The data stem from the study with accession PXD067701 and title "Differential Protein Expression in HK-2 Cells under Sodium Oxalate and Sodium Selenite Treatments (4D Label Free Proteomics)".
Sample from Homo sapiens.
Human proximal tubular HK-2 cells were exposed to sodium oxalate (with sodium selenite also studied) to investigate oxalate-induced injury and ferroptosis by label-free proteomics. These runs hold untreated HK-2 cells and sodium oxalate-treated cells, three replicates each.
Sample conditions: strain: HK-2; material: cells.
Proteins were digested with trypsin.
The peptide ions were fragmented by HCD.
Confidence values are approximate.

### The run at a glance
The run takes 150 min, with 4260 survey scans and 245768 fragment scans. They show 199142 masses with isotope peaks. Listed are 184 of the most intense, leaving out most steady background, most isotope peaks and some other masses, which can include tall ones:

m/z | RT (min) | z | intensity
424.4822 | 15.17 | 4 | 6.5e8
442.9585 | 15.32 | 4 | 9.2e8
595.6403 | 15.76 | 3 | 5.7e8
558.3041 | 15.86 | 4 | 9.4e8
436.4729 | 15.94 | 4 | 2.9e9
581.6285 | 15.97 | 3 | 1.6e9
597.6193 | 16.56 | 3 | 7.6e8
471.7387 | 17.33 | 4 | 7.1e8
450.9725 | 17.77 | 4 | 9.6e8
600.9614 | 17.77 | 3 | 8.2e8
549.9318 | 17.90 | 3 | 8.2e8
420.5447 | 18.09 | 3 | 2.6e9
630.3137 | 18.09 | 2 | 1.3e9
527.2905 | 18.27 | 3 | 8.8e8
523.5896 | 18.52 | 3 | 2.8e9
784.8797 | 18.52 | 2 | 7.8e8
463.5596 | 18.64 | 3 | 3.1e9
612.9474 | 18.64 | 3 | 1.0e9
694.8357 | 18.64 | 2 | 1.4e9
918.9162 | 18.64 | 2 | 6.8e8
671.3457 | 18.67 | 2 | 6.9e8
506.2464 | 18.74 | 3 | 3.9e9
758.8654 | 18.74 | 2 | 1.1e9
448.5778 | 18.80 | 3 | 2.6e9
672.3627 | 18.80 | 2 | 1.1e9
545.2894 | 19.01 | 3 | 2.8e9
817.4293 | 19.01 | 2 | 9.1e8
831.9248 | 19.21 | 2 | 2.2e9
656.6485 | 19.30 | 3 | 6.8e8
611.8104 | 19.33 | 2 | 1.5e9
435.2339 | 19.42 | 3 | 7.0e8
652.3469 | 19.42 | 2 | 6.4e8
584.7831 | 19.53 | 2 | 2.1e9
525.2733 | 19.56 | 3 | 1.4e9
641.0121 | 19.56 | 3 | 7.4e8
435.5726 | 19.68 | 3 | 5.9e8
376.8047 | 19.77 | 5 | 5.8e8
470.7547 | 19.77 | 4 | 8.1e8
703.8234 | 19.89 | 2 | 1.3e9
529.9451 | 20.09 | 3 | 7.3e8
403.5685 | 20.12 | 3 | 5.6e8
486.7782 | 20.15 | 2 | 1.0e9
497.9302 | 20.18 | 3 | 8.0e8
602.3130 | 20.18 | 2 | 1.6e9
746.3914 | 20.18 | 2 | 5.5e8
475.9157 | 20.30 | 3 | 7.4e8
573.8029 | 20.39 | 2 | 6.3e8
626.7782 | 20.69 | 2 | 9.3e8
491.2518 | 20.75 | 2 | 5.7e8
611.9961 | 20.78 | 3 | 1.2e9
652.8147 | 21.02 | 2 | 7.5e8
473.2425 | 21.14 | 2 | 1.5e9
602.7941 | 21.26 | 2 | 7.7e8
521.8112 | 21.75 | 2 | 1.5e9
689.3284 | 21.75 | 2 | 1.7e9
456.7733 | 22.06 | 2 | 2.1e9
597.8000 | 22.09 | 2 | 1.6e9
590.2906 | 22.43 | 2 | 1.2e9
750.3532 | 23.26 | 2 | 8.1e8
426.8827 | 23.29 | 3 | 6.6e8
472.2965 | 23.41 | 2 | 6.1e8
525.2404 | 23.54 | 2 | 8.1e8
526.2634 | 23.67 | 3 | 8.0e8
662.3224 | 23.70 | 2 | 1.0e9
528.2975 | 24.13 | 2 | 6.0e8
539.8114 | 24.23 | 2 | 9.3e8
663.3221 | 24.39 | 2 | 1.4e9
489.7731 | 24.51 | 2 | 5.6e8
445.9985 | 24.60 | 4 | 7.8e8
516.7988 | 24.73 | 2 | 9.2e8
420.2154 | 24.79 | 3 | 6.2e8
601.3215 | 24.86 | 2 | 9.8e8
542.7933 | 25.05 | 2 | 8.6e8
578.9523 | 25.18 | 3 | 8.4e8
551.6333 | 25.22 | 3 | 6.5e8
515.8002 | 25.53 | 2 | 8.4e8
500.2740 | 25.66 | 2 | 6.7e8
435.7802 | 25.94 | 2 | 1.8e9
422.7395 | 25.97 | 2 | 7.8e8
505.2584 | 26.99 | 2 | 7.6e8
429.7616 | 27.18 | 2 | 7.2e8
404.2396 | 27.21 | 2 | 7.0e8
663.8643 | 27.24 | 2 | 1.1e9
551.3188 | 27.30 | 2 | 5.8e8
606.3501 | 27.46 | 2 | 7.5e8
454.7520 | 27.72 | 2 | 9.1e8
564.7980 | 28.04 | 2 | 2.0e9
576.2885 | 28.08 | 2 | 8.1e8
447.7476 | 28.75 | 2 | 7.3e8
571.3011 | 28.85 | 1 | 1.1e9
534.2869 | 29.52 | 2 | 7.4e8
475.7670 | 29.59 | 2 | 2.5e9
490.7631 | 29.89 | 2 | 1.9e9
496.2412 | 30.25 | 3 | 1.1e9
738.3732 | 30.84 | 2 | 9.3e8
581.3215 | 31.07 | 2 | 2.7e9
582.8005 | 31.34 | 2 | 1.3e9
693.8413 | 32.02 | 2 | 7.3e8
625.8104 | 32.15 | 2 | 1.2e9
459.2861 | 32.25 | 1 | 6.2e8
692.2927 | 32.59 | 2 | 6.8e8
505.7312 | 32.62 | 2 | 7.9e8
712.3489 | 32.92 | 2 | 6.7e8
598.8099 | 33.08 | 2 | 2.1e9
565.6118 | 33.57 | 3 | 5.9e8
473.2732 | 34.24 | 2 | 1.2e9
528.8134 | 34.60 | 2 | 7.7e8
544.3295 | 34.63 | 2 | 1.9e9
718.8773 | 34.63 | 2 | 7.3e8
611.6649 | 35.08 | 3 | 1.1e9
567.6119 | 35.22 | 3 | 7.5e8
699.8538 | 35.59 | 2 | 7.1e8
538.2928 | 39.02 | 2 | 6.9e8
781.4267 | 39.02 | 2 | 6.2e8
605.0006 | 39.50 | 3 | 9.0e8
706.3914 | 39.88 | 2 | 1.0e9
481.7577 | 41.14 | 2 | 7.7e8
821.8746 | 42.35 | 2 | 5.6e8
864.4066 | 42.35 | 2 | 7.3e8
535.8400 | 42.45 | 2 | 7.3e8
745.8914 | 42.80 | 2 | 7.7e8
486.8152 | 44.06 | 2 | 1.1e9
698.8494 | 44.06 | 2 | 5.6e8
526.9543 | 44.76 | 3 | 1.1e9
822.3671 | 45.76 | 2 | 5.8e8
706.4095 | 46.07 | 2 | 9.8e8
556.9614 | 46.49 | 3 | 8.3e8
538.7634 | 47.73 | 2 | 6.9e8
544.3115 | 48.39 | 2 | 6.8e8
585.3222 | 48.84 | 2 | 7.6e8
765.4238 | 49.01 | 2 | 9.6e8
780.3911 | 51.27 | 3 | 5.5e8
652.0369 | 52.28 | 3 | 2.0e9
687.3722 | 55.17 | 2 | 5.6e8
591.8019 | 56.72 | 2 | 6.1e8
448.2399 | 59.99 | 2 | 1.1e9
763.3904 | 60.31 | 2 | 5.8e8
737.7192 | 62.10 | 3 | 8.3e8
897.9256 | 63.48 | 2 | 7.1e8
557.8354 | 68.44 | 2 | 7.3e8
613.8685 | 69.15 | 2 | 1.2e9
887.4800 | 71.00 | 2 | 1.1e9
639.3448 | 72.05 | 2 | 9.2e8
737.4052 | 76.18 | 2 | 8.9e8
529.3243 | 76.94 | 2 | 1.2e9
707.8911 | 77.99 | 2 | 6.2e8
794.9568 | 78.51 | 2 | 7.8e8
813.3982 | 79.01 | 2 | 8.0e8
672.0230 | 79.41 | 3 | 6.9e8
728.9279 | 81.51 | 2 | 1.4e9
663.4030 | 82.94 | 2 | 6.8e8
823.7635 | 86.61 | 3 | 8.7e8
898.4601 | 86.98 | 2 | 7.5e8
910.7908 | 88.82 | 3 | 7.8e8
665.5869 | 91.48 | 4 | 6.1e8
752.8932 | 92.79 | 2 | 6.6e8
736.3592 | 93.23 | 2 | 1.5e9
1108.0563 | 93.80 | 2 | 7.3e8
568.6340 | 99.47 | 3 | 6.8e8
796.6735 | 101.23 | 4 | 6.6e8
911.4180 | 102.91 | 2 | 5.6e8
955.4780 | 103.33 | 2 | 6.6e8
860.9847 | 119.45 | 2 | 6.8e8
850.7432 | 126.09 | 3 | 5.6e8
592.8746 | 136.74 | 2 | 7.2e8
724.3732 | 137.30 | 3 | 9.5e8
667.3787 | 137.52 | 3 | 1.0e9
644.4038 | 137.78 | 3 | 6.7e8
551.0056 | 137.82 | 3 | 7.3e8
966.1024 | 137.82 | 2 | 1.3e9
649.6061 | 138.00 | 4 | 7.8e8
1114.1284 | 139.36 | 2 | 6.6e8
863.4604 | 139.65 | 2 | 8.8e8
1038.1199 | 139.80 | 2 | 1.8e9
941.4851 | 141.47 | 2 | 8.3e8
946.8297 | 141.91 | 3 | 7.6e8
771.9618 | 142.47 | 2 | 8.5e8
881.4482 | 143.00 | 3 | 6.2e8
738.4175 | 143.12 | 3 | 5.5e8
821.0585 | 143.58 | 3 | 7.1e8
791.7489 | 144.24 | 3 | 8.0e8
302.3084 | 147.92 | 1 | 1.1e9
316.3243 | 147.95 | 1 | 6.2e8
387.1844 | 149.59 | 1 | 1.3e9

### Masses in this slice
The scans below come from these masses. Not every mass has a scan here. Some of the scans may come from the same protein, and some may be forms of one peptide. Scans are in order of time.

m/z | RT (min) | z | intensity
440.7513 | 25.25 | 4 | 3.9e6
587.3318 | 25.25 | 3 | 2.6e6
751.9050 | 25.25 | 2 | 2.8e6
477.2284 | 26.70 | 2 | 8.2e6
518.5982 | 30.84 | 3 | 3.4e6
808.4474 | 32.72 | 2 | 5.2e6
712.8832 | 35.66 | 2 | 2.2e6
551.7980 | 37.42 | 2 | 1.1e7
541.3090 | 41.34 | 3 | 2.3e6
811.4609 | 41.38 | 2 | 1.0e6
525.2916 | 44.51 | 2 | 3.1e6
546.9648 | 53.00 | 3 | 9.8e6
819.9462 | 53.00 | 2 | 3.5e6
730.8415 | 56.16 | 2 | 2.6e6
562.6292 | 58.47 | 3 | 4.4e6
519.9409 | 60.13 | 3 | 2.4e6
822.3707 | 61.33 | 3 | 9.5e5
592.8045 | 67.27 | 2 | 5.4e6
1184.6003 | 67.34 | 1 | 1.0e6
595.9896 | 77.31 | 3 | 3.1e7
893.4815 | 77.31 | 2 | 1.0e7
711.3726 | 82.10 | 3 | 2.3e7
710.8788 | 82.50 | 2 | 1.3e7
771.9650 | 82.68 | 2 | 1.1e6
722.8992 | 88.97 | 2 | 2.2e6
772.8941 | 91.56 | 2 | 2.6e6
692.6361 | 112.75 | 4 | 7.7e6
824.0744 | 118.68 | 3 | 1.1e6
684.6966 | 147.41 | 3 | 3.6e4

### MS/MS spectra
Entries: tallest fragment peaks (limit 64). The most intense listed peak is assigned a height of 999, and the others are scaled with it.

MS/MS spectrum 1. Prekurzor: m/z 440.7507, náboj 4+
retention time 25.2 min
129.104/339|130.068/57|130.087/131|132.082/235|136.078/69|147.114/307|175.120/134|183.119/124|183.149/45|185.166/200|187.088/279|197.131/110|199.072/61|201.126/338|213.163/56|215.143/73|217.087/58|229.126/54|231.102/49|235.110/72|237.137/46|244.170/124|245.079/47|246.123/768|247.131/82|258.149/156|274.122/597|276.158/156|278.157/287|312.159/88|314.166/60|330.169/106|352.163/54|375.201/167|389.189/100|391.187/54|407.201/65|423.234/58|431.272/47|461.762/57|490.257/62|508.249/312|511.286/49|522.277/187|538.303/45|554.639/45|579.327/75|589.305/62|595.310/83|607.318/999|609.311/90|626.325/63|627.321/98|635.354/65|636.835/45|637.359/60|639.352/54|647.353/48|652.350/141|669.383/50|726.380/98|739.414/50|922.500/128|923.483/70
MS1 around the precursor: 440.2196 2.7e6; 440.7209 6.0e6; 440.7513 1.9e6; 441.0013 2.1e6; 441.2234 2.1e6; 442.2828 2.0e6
Proposed peptides:
1. VLDGPEKVPVVHVDEK, secure, 99%
Source protein: Nuclear pore membrane glycoprotein 210 (NUP210, Q8TEM1)
Ion assignments: y1-H2O 129.104, y2-NH3^2 130.068, y1-NH3 130.087, y1 147.114, a2 185.166, y3-H2O^2 187.088, b2 213.163, y2-H2O 258.149, y2 276.158, y5^2 314.166, int. HVD 352.163, y3 391.187, y8^2 461.762, y4 490.257, y9^2 511.286, y5-H2O 609.311, y5 627.321, y6 726.380, b7 739.414, y8 922.500

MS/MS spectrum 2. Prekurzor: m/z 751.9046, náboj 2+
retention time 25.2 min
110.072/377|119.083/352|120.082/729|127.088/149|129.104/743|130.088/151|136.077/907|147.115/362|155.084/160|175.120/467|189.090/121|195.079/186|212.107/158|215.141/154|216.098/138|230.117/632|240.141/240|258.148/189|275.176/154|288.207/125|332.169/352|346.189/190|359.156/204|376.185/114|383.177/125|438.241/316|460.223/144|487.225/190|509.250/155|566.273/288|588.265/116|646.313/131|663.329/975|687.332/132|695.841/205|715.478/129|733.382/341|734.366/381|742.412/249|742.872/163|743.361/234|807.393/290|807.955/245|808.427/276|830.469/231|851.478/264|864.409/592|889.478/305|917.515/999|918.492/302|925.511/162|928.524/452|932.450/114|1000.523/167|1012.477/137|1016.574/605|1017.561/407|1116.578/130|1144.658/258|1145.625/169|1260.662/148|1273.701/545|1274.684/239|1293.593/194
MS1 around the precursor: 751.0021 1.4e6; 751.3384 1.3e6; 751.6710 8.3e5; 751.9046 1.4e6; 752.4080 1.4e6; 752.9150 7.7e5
Proposed peptides:
1. TQEQVSDSQVLIR, secure, 99%
Source protein: ER membrane protein complex subunit 3 (EMC3, Q9P0I2)
Ion assignments: y1 175.120, b2-H2O 212.107, b2 230.117, y2 288.207, b3 359.156, b4 487.225, y7 830.469, y8 917.515, y9 1016.574, y10 1144.658, y11 1273.701

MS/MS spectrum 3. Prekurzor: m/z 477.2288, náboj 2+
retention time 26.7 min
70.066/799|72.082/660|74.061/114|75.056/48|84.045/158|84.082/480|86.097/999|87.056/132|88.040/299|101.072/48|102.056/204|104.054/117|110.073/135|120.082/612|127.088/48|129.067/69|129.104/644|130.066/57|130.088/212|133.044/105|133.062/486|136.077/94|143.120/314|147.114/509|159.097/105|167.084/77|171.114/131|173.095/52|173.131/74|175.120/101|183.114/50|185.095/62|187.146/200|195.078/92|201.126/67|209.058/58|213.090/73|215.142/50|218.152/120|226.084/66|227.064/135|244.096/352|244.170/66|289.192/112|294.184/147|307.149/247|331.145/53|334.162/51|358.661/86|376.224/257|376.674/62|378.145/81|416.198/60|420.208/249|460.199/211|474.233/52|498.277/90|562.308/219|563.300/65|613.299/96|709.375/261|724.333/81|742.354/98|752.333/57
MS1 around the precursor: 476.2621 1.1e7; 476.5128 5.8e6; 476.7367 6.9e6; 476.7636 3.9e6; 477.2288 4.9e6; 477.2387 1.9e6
Proposed peptides:
1. NPEDGFFK, secure, 99%
Source protein: ER membrane protein complex subunit 3 (EMC3, Q9P0I2)
Ion assignments: immonium P 70.066, immonium E-H2O 84.045, immonium K-NH3 84.082, a1 87.056, immonium D 88.040, immonium E 102.056, immonium F 120.082, y1-H2O 129.104, y1-NH3 130.088, y1 147.114, b2-NH3 195.078, y2 294.184, y5^2 307.149, y7^2 420.208, y4 498.277, y5 613.299, y6-H2O 724.333, y6 742.354

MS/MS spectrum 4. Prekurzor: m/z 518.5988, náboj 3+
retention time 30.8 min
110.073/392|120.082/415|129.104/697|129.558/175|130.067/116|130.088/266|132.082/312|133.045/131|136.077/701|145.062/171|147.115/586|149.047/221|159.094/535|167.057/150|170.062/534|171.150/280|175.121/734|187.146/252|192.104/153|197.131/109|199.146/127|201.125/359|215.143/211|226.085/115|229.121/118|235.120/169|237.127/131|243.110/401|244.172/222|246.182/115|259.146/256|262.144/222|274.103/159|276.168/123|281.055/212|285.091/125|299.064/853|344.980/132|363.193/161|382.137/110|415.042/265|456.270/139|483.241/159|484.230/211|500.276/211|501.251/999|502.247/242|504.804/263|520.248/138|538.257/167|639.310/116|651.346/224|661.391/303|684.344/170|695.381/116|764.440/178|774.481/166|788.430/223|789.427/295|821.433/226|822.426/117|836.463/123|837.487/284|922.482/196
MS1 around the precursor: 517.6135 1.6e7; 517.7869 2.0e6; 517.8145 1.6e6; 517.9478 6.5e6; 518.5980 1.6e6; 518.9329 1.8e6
Proposed peptides:
1. WDDEPHISASVAVK, secure, 99%
Source protein: Zinc finger protein 638 (ZNF638, Q14966)
Ion assignments: immonium H 110.073, y1-H2O 129.104, y1-NH3 130.088, y1 147.115, immonium W 159.094, y2 246.182, y9^2 456.270, y10^2 504.804, y7 661.391, y13^2 684.344, y8 774.481

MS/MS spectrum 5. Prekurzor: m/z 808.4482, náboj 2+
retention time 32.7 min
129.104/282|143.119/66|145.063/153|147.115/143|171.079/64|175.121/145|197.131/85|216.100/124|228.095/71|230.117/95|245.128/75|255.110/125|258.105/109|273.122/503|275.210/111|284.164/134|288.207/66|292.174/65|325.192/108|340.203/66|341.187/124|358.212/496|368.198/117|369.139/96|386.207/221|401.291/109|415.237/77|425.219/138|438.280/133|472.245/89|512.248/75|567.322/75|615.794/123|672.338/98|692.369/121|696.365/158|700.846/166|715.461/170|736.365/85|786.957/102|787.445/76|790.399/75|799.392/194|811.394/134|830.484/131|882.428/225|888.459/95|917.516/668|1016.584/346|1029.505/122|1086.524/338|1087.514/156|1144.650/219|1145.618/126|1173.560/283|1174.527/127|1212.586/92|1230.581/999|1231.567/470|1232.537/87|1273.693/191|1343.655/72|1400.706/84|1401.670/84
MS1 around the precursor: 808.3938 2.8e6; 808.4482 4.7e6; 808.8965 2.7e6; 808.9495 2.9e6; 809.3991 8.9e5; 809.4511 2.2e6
Against scan 2, this peptide measures about 113.09 Da heavier. The peaks in common include that scan's y1, y2, y7, y8, y9, y10 and y11. Moved by the same mass: scan 2's b3 to 472.245 (b4 here).
Proposed peptides:
1. LTQEQVSDSQVLIR, secure, 99%
Source protein: ER membrane protein complex subunit 3 (EMC3, Q9P0I2)
Ion assignments: y1 175.121, b2-H2O 197.131, y2 288.207, b3-H2O 325.192, y3 401.291, b4 472.245, y12-H2O^2 692.369, y6 715.461, y7 830.484, y8 917.516, y9 1016.584, y10 1144.650, y11 1273.693

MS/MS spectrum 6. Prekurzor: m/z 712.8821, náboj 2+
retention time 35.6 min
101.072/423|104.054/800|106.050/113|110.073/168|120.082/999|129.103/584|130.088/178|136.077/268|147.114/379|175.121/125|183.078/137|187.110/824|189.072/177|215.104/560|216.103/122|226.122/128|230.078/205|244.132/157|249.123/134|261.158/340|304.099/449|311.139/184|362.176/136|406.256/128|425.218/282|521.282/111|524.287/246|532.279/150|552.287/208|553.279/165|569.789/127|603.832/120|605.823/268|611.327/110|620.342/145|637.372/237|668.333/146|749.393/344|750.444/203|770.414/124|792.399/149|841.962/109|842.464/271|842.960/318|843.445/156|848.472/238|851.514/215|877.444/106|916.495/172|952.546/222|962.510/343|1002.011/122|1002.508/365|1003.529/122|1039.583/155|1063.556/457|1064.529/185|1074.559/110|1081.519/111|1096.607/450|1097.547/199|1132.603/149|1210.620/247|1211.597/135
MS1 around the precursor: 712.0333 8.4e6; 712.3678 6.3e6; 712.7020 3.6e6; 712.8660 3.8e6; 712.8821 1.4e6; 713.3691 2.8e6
Proposed peptides:
1. EAQGSTTLLVSYR, secure, 99%
Source protein: Nuclear pore membrane glycoprotein 210 (NUP210, Q8TEM1)
Ion assignments: immonium Q 101.072, immonium Y 136.077, y1 175.121, b2-H2O 183.078, b3-H2O 311.139, y3 425.218, y4 524.287, y11-H2O^2 603.832, y5-NH3 620.342, y5 637.372, y7 851.514, y8 952.546, y9 1039.583, y10 1096.607

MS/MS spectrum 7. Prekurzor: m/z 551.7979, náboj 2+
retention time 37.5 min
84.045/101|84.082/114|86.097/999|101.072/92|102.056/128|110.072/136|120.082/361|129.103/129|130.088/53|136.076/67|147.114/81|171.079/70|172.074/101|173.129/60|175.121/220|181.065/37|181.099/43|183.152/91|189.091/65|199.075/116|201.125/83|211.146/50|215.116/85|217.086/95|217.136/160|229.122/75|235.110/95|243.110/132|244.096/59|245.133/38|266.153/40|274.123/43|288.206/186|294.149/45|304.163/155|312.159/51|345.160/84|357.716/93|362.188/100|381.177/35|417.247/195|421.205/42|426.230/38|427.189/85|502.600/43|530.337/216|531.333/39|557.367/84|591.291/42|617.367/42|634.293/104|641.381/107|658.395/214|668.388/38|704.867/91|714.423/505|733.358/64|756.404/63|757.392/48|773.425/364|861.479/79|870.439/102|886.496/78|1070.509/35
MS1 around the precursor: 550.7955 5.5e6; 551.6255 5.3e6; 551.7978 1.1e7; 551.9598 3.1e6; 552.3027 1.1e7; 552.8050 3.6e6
Proposed peptides:
1. ESLDQLELR, secure, 99%
Source protein: BAG family molecular chaperone regulator 2 (BAG2, O95816)
Ion assignments: immonium E-H2O 84.045, immonium L/I 86.097, immonium Q 101.072, a1 102.056, y1 175.121, a2 189.091, b2-H2O 199.075, b2 217.086, y2 288.206, b3-H2O 312.159, y3 417.247, b4-H2O 427.189, y4 530.337, y5 658.395, y6-NH3 756.404, y6 773.425, y7 886.496

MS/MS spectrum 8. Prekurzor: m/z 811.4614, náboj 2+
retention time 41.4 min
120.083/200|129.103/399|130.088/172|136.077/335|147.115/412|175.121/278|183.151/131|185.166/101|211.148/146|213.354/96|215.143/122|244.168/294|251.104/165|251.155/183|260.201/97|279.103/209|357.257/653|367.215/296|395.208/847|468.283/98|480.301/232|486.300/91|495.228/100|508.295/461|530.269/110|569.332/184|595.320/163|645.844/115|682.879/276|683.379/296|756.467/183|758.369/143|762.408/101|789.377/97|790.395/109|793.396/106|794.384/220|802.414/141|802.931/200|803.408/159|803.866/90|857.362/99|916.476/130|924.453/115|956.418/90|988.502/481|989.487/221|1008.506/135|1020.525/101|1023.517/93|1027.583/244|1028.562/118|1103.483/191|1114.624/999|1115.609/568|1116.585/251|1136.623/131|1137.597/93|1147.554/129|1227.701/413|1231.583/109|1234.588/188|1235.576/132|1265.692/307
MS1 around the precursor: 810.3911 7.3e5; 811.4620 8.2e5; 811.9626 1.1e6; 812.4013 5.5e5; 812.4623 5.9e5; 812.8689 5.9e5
Proposed peptides:
1. SGLHISGGQSVLEPIK, secure, 99%
Source protein: Zinc finger protein 638 (ZNF638, Q14966)
Ion assignments: y1-H2O 129.103, y1-NH3 130.088, y1 147.115, y2 260.201, y3 357.257, a4 367.215, b4 395.208, y4-H2O 468.283, a5 480.301, y4 486.300, b5 508.295, b6 595.320, y13^2 682.879, y13^2 M+1 683.379, precursor-NH3^2 802.931, b10 924.453, b11 1023.517, y10 1027.583, y11 1114.624, b12 1136.623, y12 1227.701

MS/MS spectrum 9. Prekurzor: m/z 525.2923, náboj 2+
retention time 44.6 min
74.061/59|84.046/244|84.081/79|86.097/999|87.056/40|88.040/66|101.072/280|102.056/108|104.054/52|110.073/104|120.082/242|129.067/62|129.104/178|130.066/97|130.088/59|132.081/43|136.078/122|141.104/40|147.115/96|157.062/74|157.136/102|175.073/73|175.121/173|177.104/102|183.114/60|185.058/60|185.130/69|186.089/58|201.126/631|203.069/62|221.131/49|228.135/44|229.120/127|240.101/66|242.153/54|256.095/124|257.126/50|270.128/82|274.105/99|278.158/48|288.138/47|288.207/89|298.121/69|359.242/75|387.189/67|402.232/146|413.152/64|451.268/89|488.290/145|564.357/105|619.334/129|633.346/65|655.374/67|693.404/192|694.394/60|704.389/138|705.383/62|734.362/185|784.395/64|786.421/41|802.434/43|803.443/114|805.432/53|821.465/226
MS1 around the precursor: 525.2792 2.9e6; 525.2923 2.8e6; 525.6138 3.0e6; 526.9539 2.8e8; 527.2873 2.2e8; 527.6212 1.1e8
Proposed peptides:
1. DIQELYIR, secure, 99%
Source protein: Nuclear pore membrane glycoprotein 210 (NUP210, Q8TEM1)
Ion assignments: immonium E-H2O 84.046, immonium L/I 86.097, a1 88.040, immonium Q 101.072, immonium E 102.056, immonium Y 136.078, y1 175.121, a2 201.126, b2 229.120, int. IQ 242.153, y2 288.207, y6-H2O^2 402.232, y3 451.268, y4 564.357, y5 693.404, y6-H2O 803.443, y6 821.465

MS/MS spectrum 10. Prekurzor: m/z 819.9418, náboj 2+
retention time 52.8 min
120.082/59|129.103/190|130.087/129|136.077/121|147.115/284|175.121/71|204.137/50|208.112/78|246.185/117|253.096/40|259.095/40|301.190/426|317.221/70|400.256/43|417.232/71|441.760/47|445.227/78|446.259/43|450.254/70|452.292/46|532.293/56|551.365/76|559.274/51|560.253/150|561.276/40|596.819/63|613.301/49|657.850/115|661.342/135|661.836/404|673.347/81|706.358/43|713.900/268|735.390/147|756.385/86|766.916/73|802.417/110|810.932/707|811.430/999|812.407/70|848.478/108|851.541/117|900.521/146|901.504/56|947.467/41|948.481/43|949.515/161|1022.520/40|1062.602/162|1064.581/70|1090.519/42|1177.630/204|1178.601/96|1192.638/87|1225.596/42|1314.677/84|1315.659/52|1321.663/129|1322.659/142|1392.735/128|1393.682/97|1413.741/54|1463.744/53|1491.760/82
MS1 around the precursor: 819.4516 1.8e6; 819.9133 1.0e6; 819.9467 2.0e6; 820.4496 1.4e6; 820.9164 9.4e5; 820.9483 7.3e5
Proposed peptides:
1. QPVHDLTIGVEFGAR, secure, 99%
Source protein: Ras-related protein Rab-2A (RAB2A, P61019) (or a close relative)
Ion assignments: immonium F 120.082, y1 175.121, b2-H2O 208.112, int. HD 253.096, b4-NH3 445.227, y4 450.254, b5-H2O 559.274, b5-NH3 560.253, y5-H2O 561.276, y12^2 657.850, y6-NH3 661.342, b6-NH3 673.347, y7 735.390, precursor-H2O^2 810.932, precursor-NH3^2 811.430, y8 848.478, y9 949.515, y10 1062.602, y11 1177.630, y12 1314.677, y13 1413.741

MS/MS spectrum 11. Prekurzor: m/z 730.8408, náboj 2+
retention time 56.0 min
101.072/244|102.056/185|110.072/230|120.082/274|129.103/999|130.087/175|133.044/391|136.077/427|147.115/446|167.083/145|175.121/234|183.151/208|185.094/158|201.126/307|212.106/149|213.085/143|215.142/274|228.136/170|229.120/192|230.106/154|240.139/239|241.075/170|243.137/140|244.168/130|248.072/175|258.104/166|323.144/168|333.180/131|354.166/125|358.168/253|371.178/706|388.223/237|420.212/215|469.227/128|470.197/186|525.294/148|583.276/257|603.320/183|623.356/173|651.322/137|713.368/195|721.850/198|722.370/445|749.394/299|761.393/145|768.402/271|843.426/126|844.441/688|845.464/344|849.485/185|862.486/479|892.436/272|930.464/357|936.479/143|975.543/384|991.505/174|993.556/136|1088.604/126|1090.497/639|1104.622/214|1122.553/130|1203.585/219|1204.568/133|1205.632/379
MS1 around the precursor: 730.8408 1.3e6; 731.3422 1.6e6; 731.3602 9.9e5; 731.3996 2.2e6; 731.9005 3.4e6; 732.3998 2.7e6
Proposed peptides:
1. C(+57.02)PIC(+57.02)SLFYSGEK, secure, 99%
Source protein: Zinc finger protein 638 (ZNF638, Q14966)
Ion assignments: immonium E 102.056, immonium F 120.082, y1-H2O 129.103, y1-NH3 130.087, a1 133.044, immonium Y 136.077, y1 147.115, y3 333.180, b3 371.178, y4 420.212, y5 583.276, y7 843.426, y8 930.464, y9 1090.497, y10 1203.585

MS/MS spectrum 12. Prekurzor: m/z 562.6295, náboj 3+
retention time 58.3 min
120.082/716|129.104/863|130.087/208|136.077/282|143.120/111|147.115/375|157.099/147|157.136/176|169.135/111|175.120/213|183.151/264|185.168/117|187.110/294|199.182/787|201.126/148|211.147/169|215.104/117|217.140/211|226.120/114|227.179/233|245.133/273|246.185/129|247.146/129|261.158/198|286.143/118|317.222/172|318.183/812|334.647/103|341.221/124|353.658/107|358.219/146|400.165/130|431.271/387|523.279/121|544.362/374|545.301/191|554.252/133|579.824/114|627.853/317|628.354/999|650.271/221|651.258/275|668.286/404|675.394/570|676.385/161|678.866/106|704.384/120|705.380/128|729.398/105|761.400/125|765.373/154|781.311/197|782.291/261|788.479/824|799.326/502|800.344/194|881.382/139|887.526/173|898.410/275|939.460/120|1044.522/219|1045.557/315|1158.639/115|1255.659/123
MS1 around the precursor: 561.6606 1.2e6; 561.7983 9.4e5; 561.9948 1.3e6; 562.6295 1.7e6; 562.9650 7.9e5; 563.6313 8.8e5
Proposed peptides:
1. QHSNSNMVIMLIGNK, secure, 99%
Source protein: Ras-related protein Rab-2A (RAB2A, P61019)
Ion assignments: y1-H2O 129.104, y1-NH3 130.087, y1 147.115, y2 261.158, y3 318.183, b6^2 334.647, int. IML 358.219, b7^2 400.165, y4 431.271, b6-H2O 650.271, b6-NH3 651.258, b6 668.286, y6 675.394, b7-H2O 781.311, b7-NH3 782.291, y7 788.479, b7 799.326, b8-NH3 881.382

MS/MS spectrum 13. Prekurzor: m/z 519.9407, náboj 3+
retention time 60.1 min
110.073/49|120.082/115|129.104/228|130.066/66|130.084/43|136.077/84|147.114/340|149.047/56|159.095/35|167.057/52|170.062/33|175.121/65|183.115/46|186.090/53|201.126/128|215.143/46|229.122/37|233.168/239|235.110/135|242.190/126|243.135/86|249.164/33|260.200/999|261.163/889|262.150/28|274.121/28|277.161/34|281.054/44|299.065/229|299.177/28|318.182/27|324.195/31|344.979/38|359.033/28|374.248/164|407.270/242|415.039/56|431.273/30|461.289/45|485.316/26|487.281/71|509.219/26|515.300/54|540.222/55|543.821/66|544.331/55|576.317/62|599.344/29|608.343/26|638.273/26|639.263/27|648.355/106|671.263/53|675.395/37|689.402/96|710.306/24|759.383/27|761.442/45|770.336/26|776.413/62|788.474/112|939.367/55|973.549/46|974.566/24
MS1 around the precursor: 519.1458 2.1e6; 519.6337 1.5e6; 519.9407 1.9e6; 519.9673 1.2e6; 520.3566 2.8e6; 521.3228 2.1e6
Compared with scan 12, the neutral mass is about 128.07 Da lighter. Recurring here: scan 12's y1, y2, y3, y4, y6 and y7. Shifted by that mass: scan 12's b6 to 540.222 (b5 here), b7 to 671.263 (b6 here).
Proposed peptides:
1. HSNSNMVIMLIGNK, favoured, 75%
Source protein: Ras-related protein Rab-2A (RAB2A, P61019), if the peptide is right
Ion assignments: immonium H 110.073, y1-H2O 129.104, y1 147.114, y2 261.163, y3 318.182, y4 431.273, b5 540.222, b6 671.263, y6 675.395, b7 770.336, y7 788.474

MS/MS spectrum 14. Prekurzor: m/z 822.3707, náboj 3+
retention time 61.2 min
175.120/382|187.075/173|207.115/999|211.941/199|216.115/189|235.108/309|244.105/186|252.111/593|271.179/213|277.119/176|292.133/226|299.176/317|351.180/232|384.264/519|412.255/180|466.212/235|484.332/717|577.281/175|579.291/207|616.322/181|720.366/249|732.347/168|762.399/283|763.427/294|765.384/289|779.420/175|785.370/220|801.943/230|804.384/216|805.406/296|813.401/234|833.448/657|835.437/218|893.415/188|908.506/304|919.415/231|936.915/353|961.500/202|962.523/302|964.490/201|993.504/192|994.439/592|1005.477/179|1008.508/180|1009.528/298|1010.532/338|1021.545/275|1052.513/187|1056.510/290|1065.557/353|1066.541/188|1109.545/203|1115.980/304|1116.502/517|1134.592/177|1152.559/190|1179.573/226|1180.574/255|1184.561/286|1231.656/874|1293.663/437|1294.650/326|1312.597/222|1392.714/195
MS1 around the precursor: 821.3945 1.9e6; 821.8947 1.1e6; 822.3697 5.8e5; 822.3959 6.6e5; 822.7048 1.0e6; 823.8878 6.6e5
Proposed peptides:
1. SFGWDSSEAWQQHDVQELC(+57.02)R, secure, 99%
Source protein: Ubiquitin carboxyl-terminal hydrolase 47 (USP47, Q96K76)
Ion assignments: y1 175.120, a2 207.115, b2 235.108, b3 292.133, y4 577.281, y12^2 785.370, y14^2 893.415, y7 919.415, y15^2 936.915, y16^2 994.439, y8 1056.510, y18^2 1115.980, y9 1184.561, y10 1312.597
Further peaks fit a co-eluting peptide: GGHVDLTMLGAMQVSK (2+), giving b3 252.111, b4 351.180, b6 579.291, y10 1065.557, y12 1293.663

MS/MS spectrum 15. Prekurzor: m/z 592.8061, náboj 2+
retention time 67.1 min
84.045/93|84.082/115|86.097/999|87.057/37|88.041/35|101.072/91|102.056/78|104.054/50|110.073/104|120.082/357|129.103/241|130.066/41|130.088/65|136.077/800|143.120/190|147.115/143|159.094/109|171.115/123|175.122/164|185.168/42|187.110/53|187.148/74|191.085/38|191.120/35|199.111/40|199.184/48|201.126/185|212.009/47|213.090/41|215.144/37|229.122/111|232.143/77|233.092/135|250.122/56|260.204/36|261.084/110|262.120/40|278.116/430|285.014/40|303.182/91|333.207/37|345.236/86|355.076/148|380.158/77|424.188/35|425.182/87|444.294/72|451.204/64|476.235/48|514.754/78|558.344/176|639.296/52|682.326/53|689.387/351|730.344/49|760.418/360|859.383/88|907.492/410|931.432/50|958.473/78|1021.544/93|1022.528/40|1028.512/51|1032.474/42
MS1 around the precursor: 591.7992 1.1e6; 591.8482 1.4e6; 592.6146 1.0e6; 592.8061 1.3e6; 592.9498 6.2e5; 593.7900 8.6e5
Proposed peptides:
1. YNFAMNVLGR, secure, 99%
Source protein: Nuclear pore membrane glycoprotein 210 (NUP210, Q8TEM1)
Ion assignments: immonium L/I 86.097, immonium N 87.057, immonium M 104.054, immonium F 120.082, immonium Y 136.077, int. LG-CO 143.120, int. LG 171.115, y1 175.122, y2 232.143, a2 250.122, b2-NH3 261.084, int. NF 262.120, b2 278.116, b3 425.182, y4 444.294, y5 558.344, y6 689.387, y7 760.418, y8 907.492, y9 1021.544

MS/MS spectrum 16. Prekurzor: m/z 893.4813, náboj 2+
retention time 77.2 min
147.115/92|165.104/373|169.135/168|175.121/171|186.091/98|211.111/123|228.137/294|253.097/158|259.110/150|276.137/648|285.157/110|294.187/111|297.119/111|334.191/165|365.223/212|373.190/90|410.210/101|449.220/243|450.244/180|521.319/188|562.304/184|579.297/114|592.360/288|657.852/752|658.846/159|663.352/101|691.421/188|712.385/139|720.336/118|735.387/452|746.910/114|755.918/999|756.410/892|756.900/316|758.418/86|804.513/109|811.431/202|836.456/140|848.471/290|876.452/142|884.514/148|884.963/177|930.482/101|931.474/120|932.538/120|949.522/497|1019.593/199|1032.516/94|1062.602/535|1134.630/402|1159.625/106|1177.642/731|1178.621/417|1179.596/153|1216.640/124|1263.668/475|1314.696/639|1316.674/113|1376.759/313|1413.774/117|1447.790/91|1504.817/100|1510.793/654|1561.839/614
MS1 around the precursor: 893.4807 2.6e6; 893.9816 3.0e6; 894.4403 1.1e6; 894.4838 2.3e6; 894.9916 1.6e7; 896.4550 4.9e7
Against scan 10, the neutral mass is about 147.08 Da heavier. The peaks in common include that scan's y4, y7, y8, y9, y10, y11, y12 and y12^2.
Proposed peptides:
1. FQPVHDLTIGVEFGAR, secure, 99%
Source protein: Ras-related protein Rab-2A (RAB2A, P61019) (or a close relative)
Ion assignments: y1 175.121, int. HD 253.097, b2-NH3 259.110, b2 276.137, int. PVH 334.191, b3 373.190, int. PVHD 449.220, y4 450.244, int. PVHDL 562.304, y5 579.297, y12^2 657.852, int. PVHDLT 663.352, y7 735.387, y14-H2O^2 746.910, y14^2 755.918, y15-NH3^2 811.431, y8 848.471, precursor-NH3^2 884.963, y9 949.522, y10 1062.602, y11-H2O 1159.625, y11 1177.642, y12 1314.696, y13 1413.774, y14 1510.793

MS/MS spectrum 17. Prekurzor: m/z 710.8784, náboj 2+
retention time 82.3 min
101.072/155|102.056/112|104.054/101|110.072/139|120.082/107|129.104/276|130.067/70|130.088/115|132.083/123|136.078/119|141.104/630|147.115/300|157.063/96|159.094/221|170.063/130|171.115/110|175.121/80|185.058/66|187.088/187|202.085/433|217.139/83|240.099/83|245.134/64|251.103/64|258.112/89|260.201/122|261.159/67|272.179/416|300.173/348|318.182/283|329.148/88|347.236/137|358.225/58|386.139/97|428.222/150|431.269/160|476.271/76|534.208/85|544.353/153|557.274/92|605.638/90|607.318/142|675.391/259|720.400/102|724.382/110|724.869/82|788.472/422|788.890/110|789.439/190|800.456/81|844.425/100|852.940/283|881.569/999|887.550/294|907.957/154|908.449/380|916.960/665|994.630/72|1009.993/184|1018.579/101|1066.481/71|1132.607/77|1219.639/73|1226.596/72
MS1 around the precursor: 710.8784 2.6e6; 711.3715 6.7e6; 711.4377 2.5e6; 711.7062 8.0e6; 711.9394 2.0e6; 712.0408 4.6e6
Relative to scan 12, this peptide measures about 265.12 Da lighter. The peaks in common include that scan's y1, y2, y3, y4, y6 and y7. Moved by the same mass: scan 12's b7 to 534.208 (b5 here).
Proposed peptides:
1. SNSNMVIMLIGNK, secure, 99%
Source protein: Ras-related protein Rab-2A (RAB2A, P61019)
Ion assignments: immonium M 104.054, y1-H2O 129.104, y1-NH3 130.088, y1 147.115, b2-NH3 185.058, b2 202.085, y2 261.159, y3 318.182, b4-NH3 386.139, y4 431.269, b5 534.208, y5 544.353, y6 675.391, y7 788.472, y8 887.550, y9 1018.579, y10 1132.607, y11 1219.639

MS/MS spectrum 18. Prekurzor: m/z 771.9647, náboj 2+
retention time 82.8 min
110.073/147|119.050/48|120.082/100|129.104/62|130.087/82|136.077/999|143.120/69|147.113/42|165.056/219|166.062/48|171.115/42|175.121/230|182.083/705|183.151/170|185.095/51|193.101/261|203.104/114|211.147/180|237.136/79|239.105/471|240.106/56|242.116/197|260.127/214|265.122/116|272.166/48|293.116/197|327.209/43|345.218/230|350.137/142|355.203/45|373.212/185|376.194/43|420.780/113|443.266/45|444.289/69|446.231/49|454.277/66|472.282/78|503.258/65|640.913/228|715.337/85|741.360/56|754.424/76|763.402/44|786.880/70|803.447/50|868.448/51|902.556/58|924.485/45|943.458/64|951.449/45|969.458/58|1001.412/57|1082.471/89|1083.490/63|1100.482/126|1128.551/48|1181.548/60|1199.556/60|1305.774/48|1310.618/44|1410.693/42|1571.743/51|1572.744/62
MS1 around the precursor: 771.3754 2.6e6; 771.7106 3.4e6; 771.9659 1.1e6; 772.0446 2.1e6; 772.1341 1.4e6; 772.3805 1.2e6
Proposed peptides: not identified

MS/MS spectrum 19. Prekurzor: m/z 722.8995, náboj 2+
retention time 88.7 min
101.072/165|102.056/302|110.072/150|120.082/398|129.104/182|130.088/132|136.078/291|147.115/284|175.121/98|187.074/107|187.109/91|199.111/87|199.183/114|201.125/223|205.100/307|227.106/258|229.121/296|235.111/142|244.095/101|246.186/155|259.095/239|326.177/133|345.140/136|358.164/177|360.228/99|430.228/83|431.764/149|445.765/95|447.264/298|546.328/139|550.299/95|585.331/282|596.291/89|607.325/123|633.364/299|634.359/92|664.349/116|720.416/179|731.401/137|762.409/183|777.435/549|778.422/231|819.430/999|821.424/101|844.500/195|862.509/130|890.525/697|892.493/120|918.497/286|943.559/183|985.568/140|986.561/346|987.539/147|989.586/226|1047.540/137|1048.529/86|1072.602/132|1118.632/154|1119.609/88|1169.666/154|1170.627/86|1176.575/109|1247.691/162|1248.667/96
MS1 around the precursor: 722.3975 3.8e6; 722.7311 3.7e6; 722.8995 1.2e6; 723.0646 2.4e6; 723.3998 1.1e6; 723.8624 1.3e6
Proposed peptides:
1. FGAPEVLENLEVK, secure, 99%
Source protein: Nuclear pore membrane glycoprotein 210 (NUP210, Q8TEM1)
Ion assignments: immonium E 102.056, immonium F 120.082, y1-H2O 129.104, y1-NH3 130.088, y1 147.115, b2 205.100, y2 246.186, y10^2 585.331, y6 731.401, y8 943.559, y9 1072.602, y10 1169.666

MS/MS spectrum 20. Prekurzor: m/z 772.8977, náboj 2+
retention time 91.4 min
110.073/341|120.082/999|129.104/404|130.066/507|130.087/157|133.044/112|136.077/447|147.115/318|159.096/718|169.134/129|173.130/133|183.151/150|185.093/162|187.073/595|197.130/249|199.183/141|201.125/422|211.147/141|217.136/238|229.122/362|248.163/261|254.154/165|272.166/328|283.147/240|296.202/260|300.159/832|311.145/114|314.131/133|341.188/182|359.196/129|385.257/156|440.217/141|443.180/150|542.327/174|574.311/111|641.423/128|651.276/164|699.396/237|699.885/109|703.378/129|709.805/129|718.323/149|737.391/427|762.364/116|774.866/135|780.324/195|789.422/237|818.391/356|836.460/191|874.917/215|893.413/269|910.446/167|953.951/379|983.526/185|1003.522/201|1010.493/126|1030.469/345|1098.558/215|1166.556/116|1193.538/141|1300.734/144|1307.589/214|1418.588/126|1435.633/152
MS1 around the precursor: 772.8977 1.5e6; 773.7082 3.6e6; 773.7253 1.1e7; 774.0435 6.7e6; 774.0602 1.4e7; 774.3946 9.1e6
Proposed peptides:
1. (+42.01)-AAEEVLQTVDHYK, probable, 90%
Source protein: Protein bicaudal D homolog 1 (BICD1, Q96G01)
Ion assignments: immonium H 110.073, y1-H2O 129.104, y1-NH3 130.087, immonium Y 136.077, y1 147.115, b2 185.093, b3 314.131, b4 443.180, y6 762.364, y8 1003.522
Further peaks fit a co-eluting peptide: DALLSALSIQNYHLEC(+57.02)NETK (3+), giving b2 187.073, y2 248.163, b3 300.159, y5 651.276, y6 780.324, y8 1030.469, y11 1435.633

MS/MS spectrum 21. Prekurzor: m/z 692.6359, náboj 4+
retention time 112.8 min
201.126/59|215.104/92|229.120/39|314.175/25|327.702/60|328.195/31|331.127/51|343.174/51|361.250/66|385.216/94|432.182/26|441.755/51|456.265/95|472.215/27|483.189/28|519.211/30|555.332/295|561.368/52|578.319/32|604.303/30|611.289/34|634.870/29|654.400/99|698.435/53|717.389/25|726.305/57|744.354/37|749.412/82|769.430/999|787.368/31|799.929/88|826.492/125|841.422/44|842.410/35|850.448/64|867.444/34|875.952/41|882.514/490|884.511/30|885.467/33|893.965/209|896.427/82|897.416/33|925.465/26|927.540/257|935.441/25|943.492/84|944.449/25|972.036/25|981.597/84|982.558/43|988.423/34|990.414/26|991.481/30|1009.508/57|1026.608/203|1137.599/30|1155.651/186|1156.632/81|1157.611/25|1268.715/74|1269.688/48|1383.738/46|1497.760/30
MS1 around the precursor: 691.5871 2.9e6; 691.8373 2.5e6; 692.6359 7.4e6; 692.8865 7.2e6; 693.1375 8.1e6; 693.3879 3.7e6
Proposed peptides:
1. TGVAVARAVGSVTVYYEVAGHLRTYK, uncertain, 60%
Source protein: Nuclear pore membrane glycoprotein 210 (NUP210, Q8TEM1), if the peptide is right
Ion assignments: b7^2 328.195, b10^2 441.755, y10-H2O^2 578.319, b14^2 634.870, y13^2 799.929, y14-H2O^2 841.422, y14^2 850.448, b10 882.514, y16^2 943.492, y10-NH3 1156.632, b14 1268.715

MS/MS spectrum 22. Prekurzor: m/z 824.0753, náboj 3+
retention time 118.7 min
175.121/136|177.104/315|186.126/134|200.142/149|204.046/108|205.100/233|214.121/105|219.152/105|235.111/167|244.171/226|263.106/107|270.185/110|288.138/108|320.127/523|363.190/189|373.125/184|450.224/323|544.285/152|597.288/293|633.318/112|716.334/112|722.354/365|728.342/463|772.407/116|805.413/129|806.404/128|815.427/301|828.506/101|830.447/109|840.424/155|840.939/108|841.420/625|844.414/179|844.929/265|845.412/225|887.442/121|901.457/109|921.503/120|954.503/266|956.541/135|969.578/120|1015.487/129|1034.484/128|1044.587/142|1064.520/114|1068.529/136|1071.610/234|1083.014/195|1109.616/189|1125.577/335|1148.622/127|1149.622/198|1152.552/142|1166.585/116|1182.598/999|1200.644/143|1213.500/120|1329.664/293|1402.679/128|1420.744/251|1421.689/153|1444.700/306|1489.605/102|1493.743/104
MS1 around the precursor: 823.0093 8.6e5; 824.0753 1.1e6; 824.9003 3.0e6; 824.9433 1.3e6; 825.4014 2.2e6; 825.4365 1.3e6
Proposed peptides:
1. GTFPC(+57.02)DISVLDIHQDLDWNPK, secure, 99%
Source protein: Ubiquitin carboxyl-terminal hydrolase 47 (USP47, Q96K76)
Ion assignments: b3-H2O 288.138, y4 544.285, y10^2 633.318, y18^3 722.354, b13^2 728.342, y6 772.407, y14^2 840.424, y7 887.442, y8 1015.487, y17^2 1034.484, y18^2 1083.014, y9 1152.552, y12 1493.743

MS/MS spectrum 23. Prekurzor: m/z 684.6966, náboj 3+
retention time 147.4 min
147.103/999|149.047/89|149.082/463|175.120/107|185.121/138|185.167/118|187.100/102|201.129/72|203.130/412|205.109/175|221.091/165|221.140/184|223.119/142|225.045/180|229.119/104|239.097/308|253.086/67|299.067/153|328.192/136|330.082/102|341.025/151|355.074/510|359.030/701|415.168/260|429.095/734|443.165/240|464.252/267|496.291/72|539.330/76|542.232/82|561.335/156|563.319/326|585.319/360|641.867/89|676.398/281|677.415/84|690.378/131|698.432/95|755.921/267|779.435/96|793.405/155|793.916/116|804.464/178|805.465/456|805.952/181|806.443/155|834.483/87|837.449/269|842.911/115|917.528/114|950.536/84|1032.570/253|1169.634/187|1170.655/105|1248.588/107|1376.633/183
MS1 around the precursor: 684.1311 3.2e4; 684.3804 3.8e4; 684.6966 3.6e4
Proposed peptides:
1. C(+39.99)DAIVDLIHDIQIVSTTR, favoured, 70%
Source protein: Nuclear pore membrane glycoprotein 210 (NUP210, Q8TEM1), if the peptide is right
Ion assignments: y1 175.120, b3 330.082, a4 415.168, b4 443.165, y4 464.252, b5 542.232, y5 563.319, y10^2 585.319, y11^2 641.867, y6 676.398, y13^2 755.921, y7 804.464, y14^2 805.465, y8 917.528, y9 1032.570, y10 1169.634, b11 1248.588, b12 1376.633

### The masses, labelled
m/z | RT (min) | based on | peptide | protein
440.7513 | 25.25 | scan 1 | VLDGPEKVPVVHVDEK | NUP210
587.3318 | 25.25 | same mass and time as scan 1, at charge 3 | VLDGPEKVPVVHVDEK | NUP210
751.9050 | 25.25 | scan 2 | TQEQVSDSQVLIR | EMC3
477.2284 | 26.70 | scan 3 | NPEDGFFK | EMC3
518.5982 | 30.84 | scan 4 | WDDEPHISASVAVK | ZNF638
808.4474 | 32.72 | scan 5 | LTQEQVSDSQVLIR | EMC3
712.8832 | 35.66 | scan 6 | EAQGSTTLLVSYR | NUP210
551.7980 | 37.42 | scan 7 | ESLDQLELR | BAG2
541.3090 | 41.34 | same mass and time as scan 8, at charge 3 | SGLHISGGQSVLEPIK | ZNF638
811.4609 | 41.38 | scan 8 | SGLHISGGQSVLEPIK | ZNF638
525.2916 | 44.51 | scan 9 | DIQELYIR | NUP210
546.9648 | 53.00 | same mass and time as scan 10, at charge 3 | QPVHDLTIGVEFGAR | RAB2A (or a close relative)
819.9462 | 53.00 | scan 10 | QPVHDLTIGVEFGAR | RAB2A (or a close relative)
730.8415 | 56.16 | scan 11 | C(+57.02)PIC(+57.02)SLFYSGEK | ZNF638
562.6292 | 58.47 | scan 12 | QHSNSNMVIMLIGNK | RAB2A
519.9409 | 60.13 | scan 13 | HSNSNMVIMLIGNK (uncertain) | RAB2A, if the peptide is right
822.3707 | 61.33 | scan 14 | SFGWDSSEAWQQHDVQELC(+57.02)R | USP47
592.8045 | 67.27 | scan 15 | YNFAMNVLGR | NUP210
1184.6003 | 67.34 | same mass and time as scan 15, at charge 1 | YNFAMNVLGR | NUP210
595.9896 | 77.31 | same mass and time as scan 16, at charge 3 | FQPVHDLTIGVEFGAR | RAB2A (or a close relative)
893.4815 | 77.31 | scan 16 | FQPVHDLTIGVEFGAR | RAB2A (or a close relative)
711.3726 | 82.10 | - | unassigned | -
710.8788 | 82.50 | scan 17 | SNSNMVIMLIGNK | RAB2A
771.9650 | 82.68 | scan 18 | unassigned | -
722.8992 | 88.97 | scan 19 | FGAPEVLENLEVK | NUP210
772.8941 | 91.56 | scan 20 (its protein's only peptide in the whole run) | (+42.01)-AAEEVLQTVDHYK | BICD1 (rests on one peptide)
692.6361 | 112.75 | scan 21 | TGVAVARAVGSVTVYYEVAGHLRTYK (uncertain) | NUP210, if the peptide is right
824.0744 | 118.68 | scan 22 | GTFPC(+57.02)DISVLDIHQDLDWNPK | USP47
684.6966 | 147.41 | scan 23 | C(+39.99)DAIVDLIHDIQIVSTTR (uncertain) | NUP210, if the peptide is right

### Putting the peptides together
- Scans 1, 6, 9, 15 and 19: 5 peptides of Nuclear pore membrane glycoprotein 210 (NUP210, Q8TEM1). These scans cover residues 613-625, 977-984, 1237-1246, 1322-1337 and 1712-1724 of its 1887 residues. Scans 21 and 23 may belong here too.
- Scans 2, 3 and 5: 3 peptides of ER membrane protein complex subunit 3 (EMC3, Q9P0I2). These scans cover residues 44-57 and 82-89 of its 261 residues.
- Scans 4, 8 and 11: 3 peptides of Zinc finger protein 638 (ZNF638, Q14966). These scans cover residues 104-117, 294-309 and 1930-1941 of its 1978 residues.
- Scans 10, 12, 16 and 17: 4 peptides of Ras-related protein Rab-2A (RAB2A, P61019). These scans cover residues 31-46 and 106-120 of its 212 residues. 2 of the peptides could also come from a close relative. Scan 13 may belong here too.
- Scans 14 and 22: 2 peptides of Ubiquitin carboxyl-terminal hydrolase 47 (USP47, Q96K76). These scans cover residues 259-278 and 1277-1297 of its 1375 residues.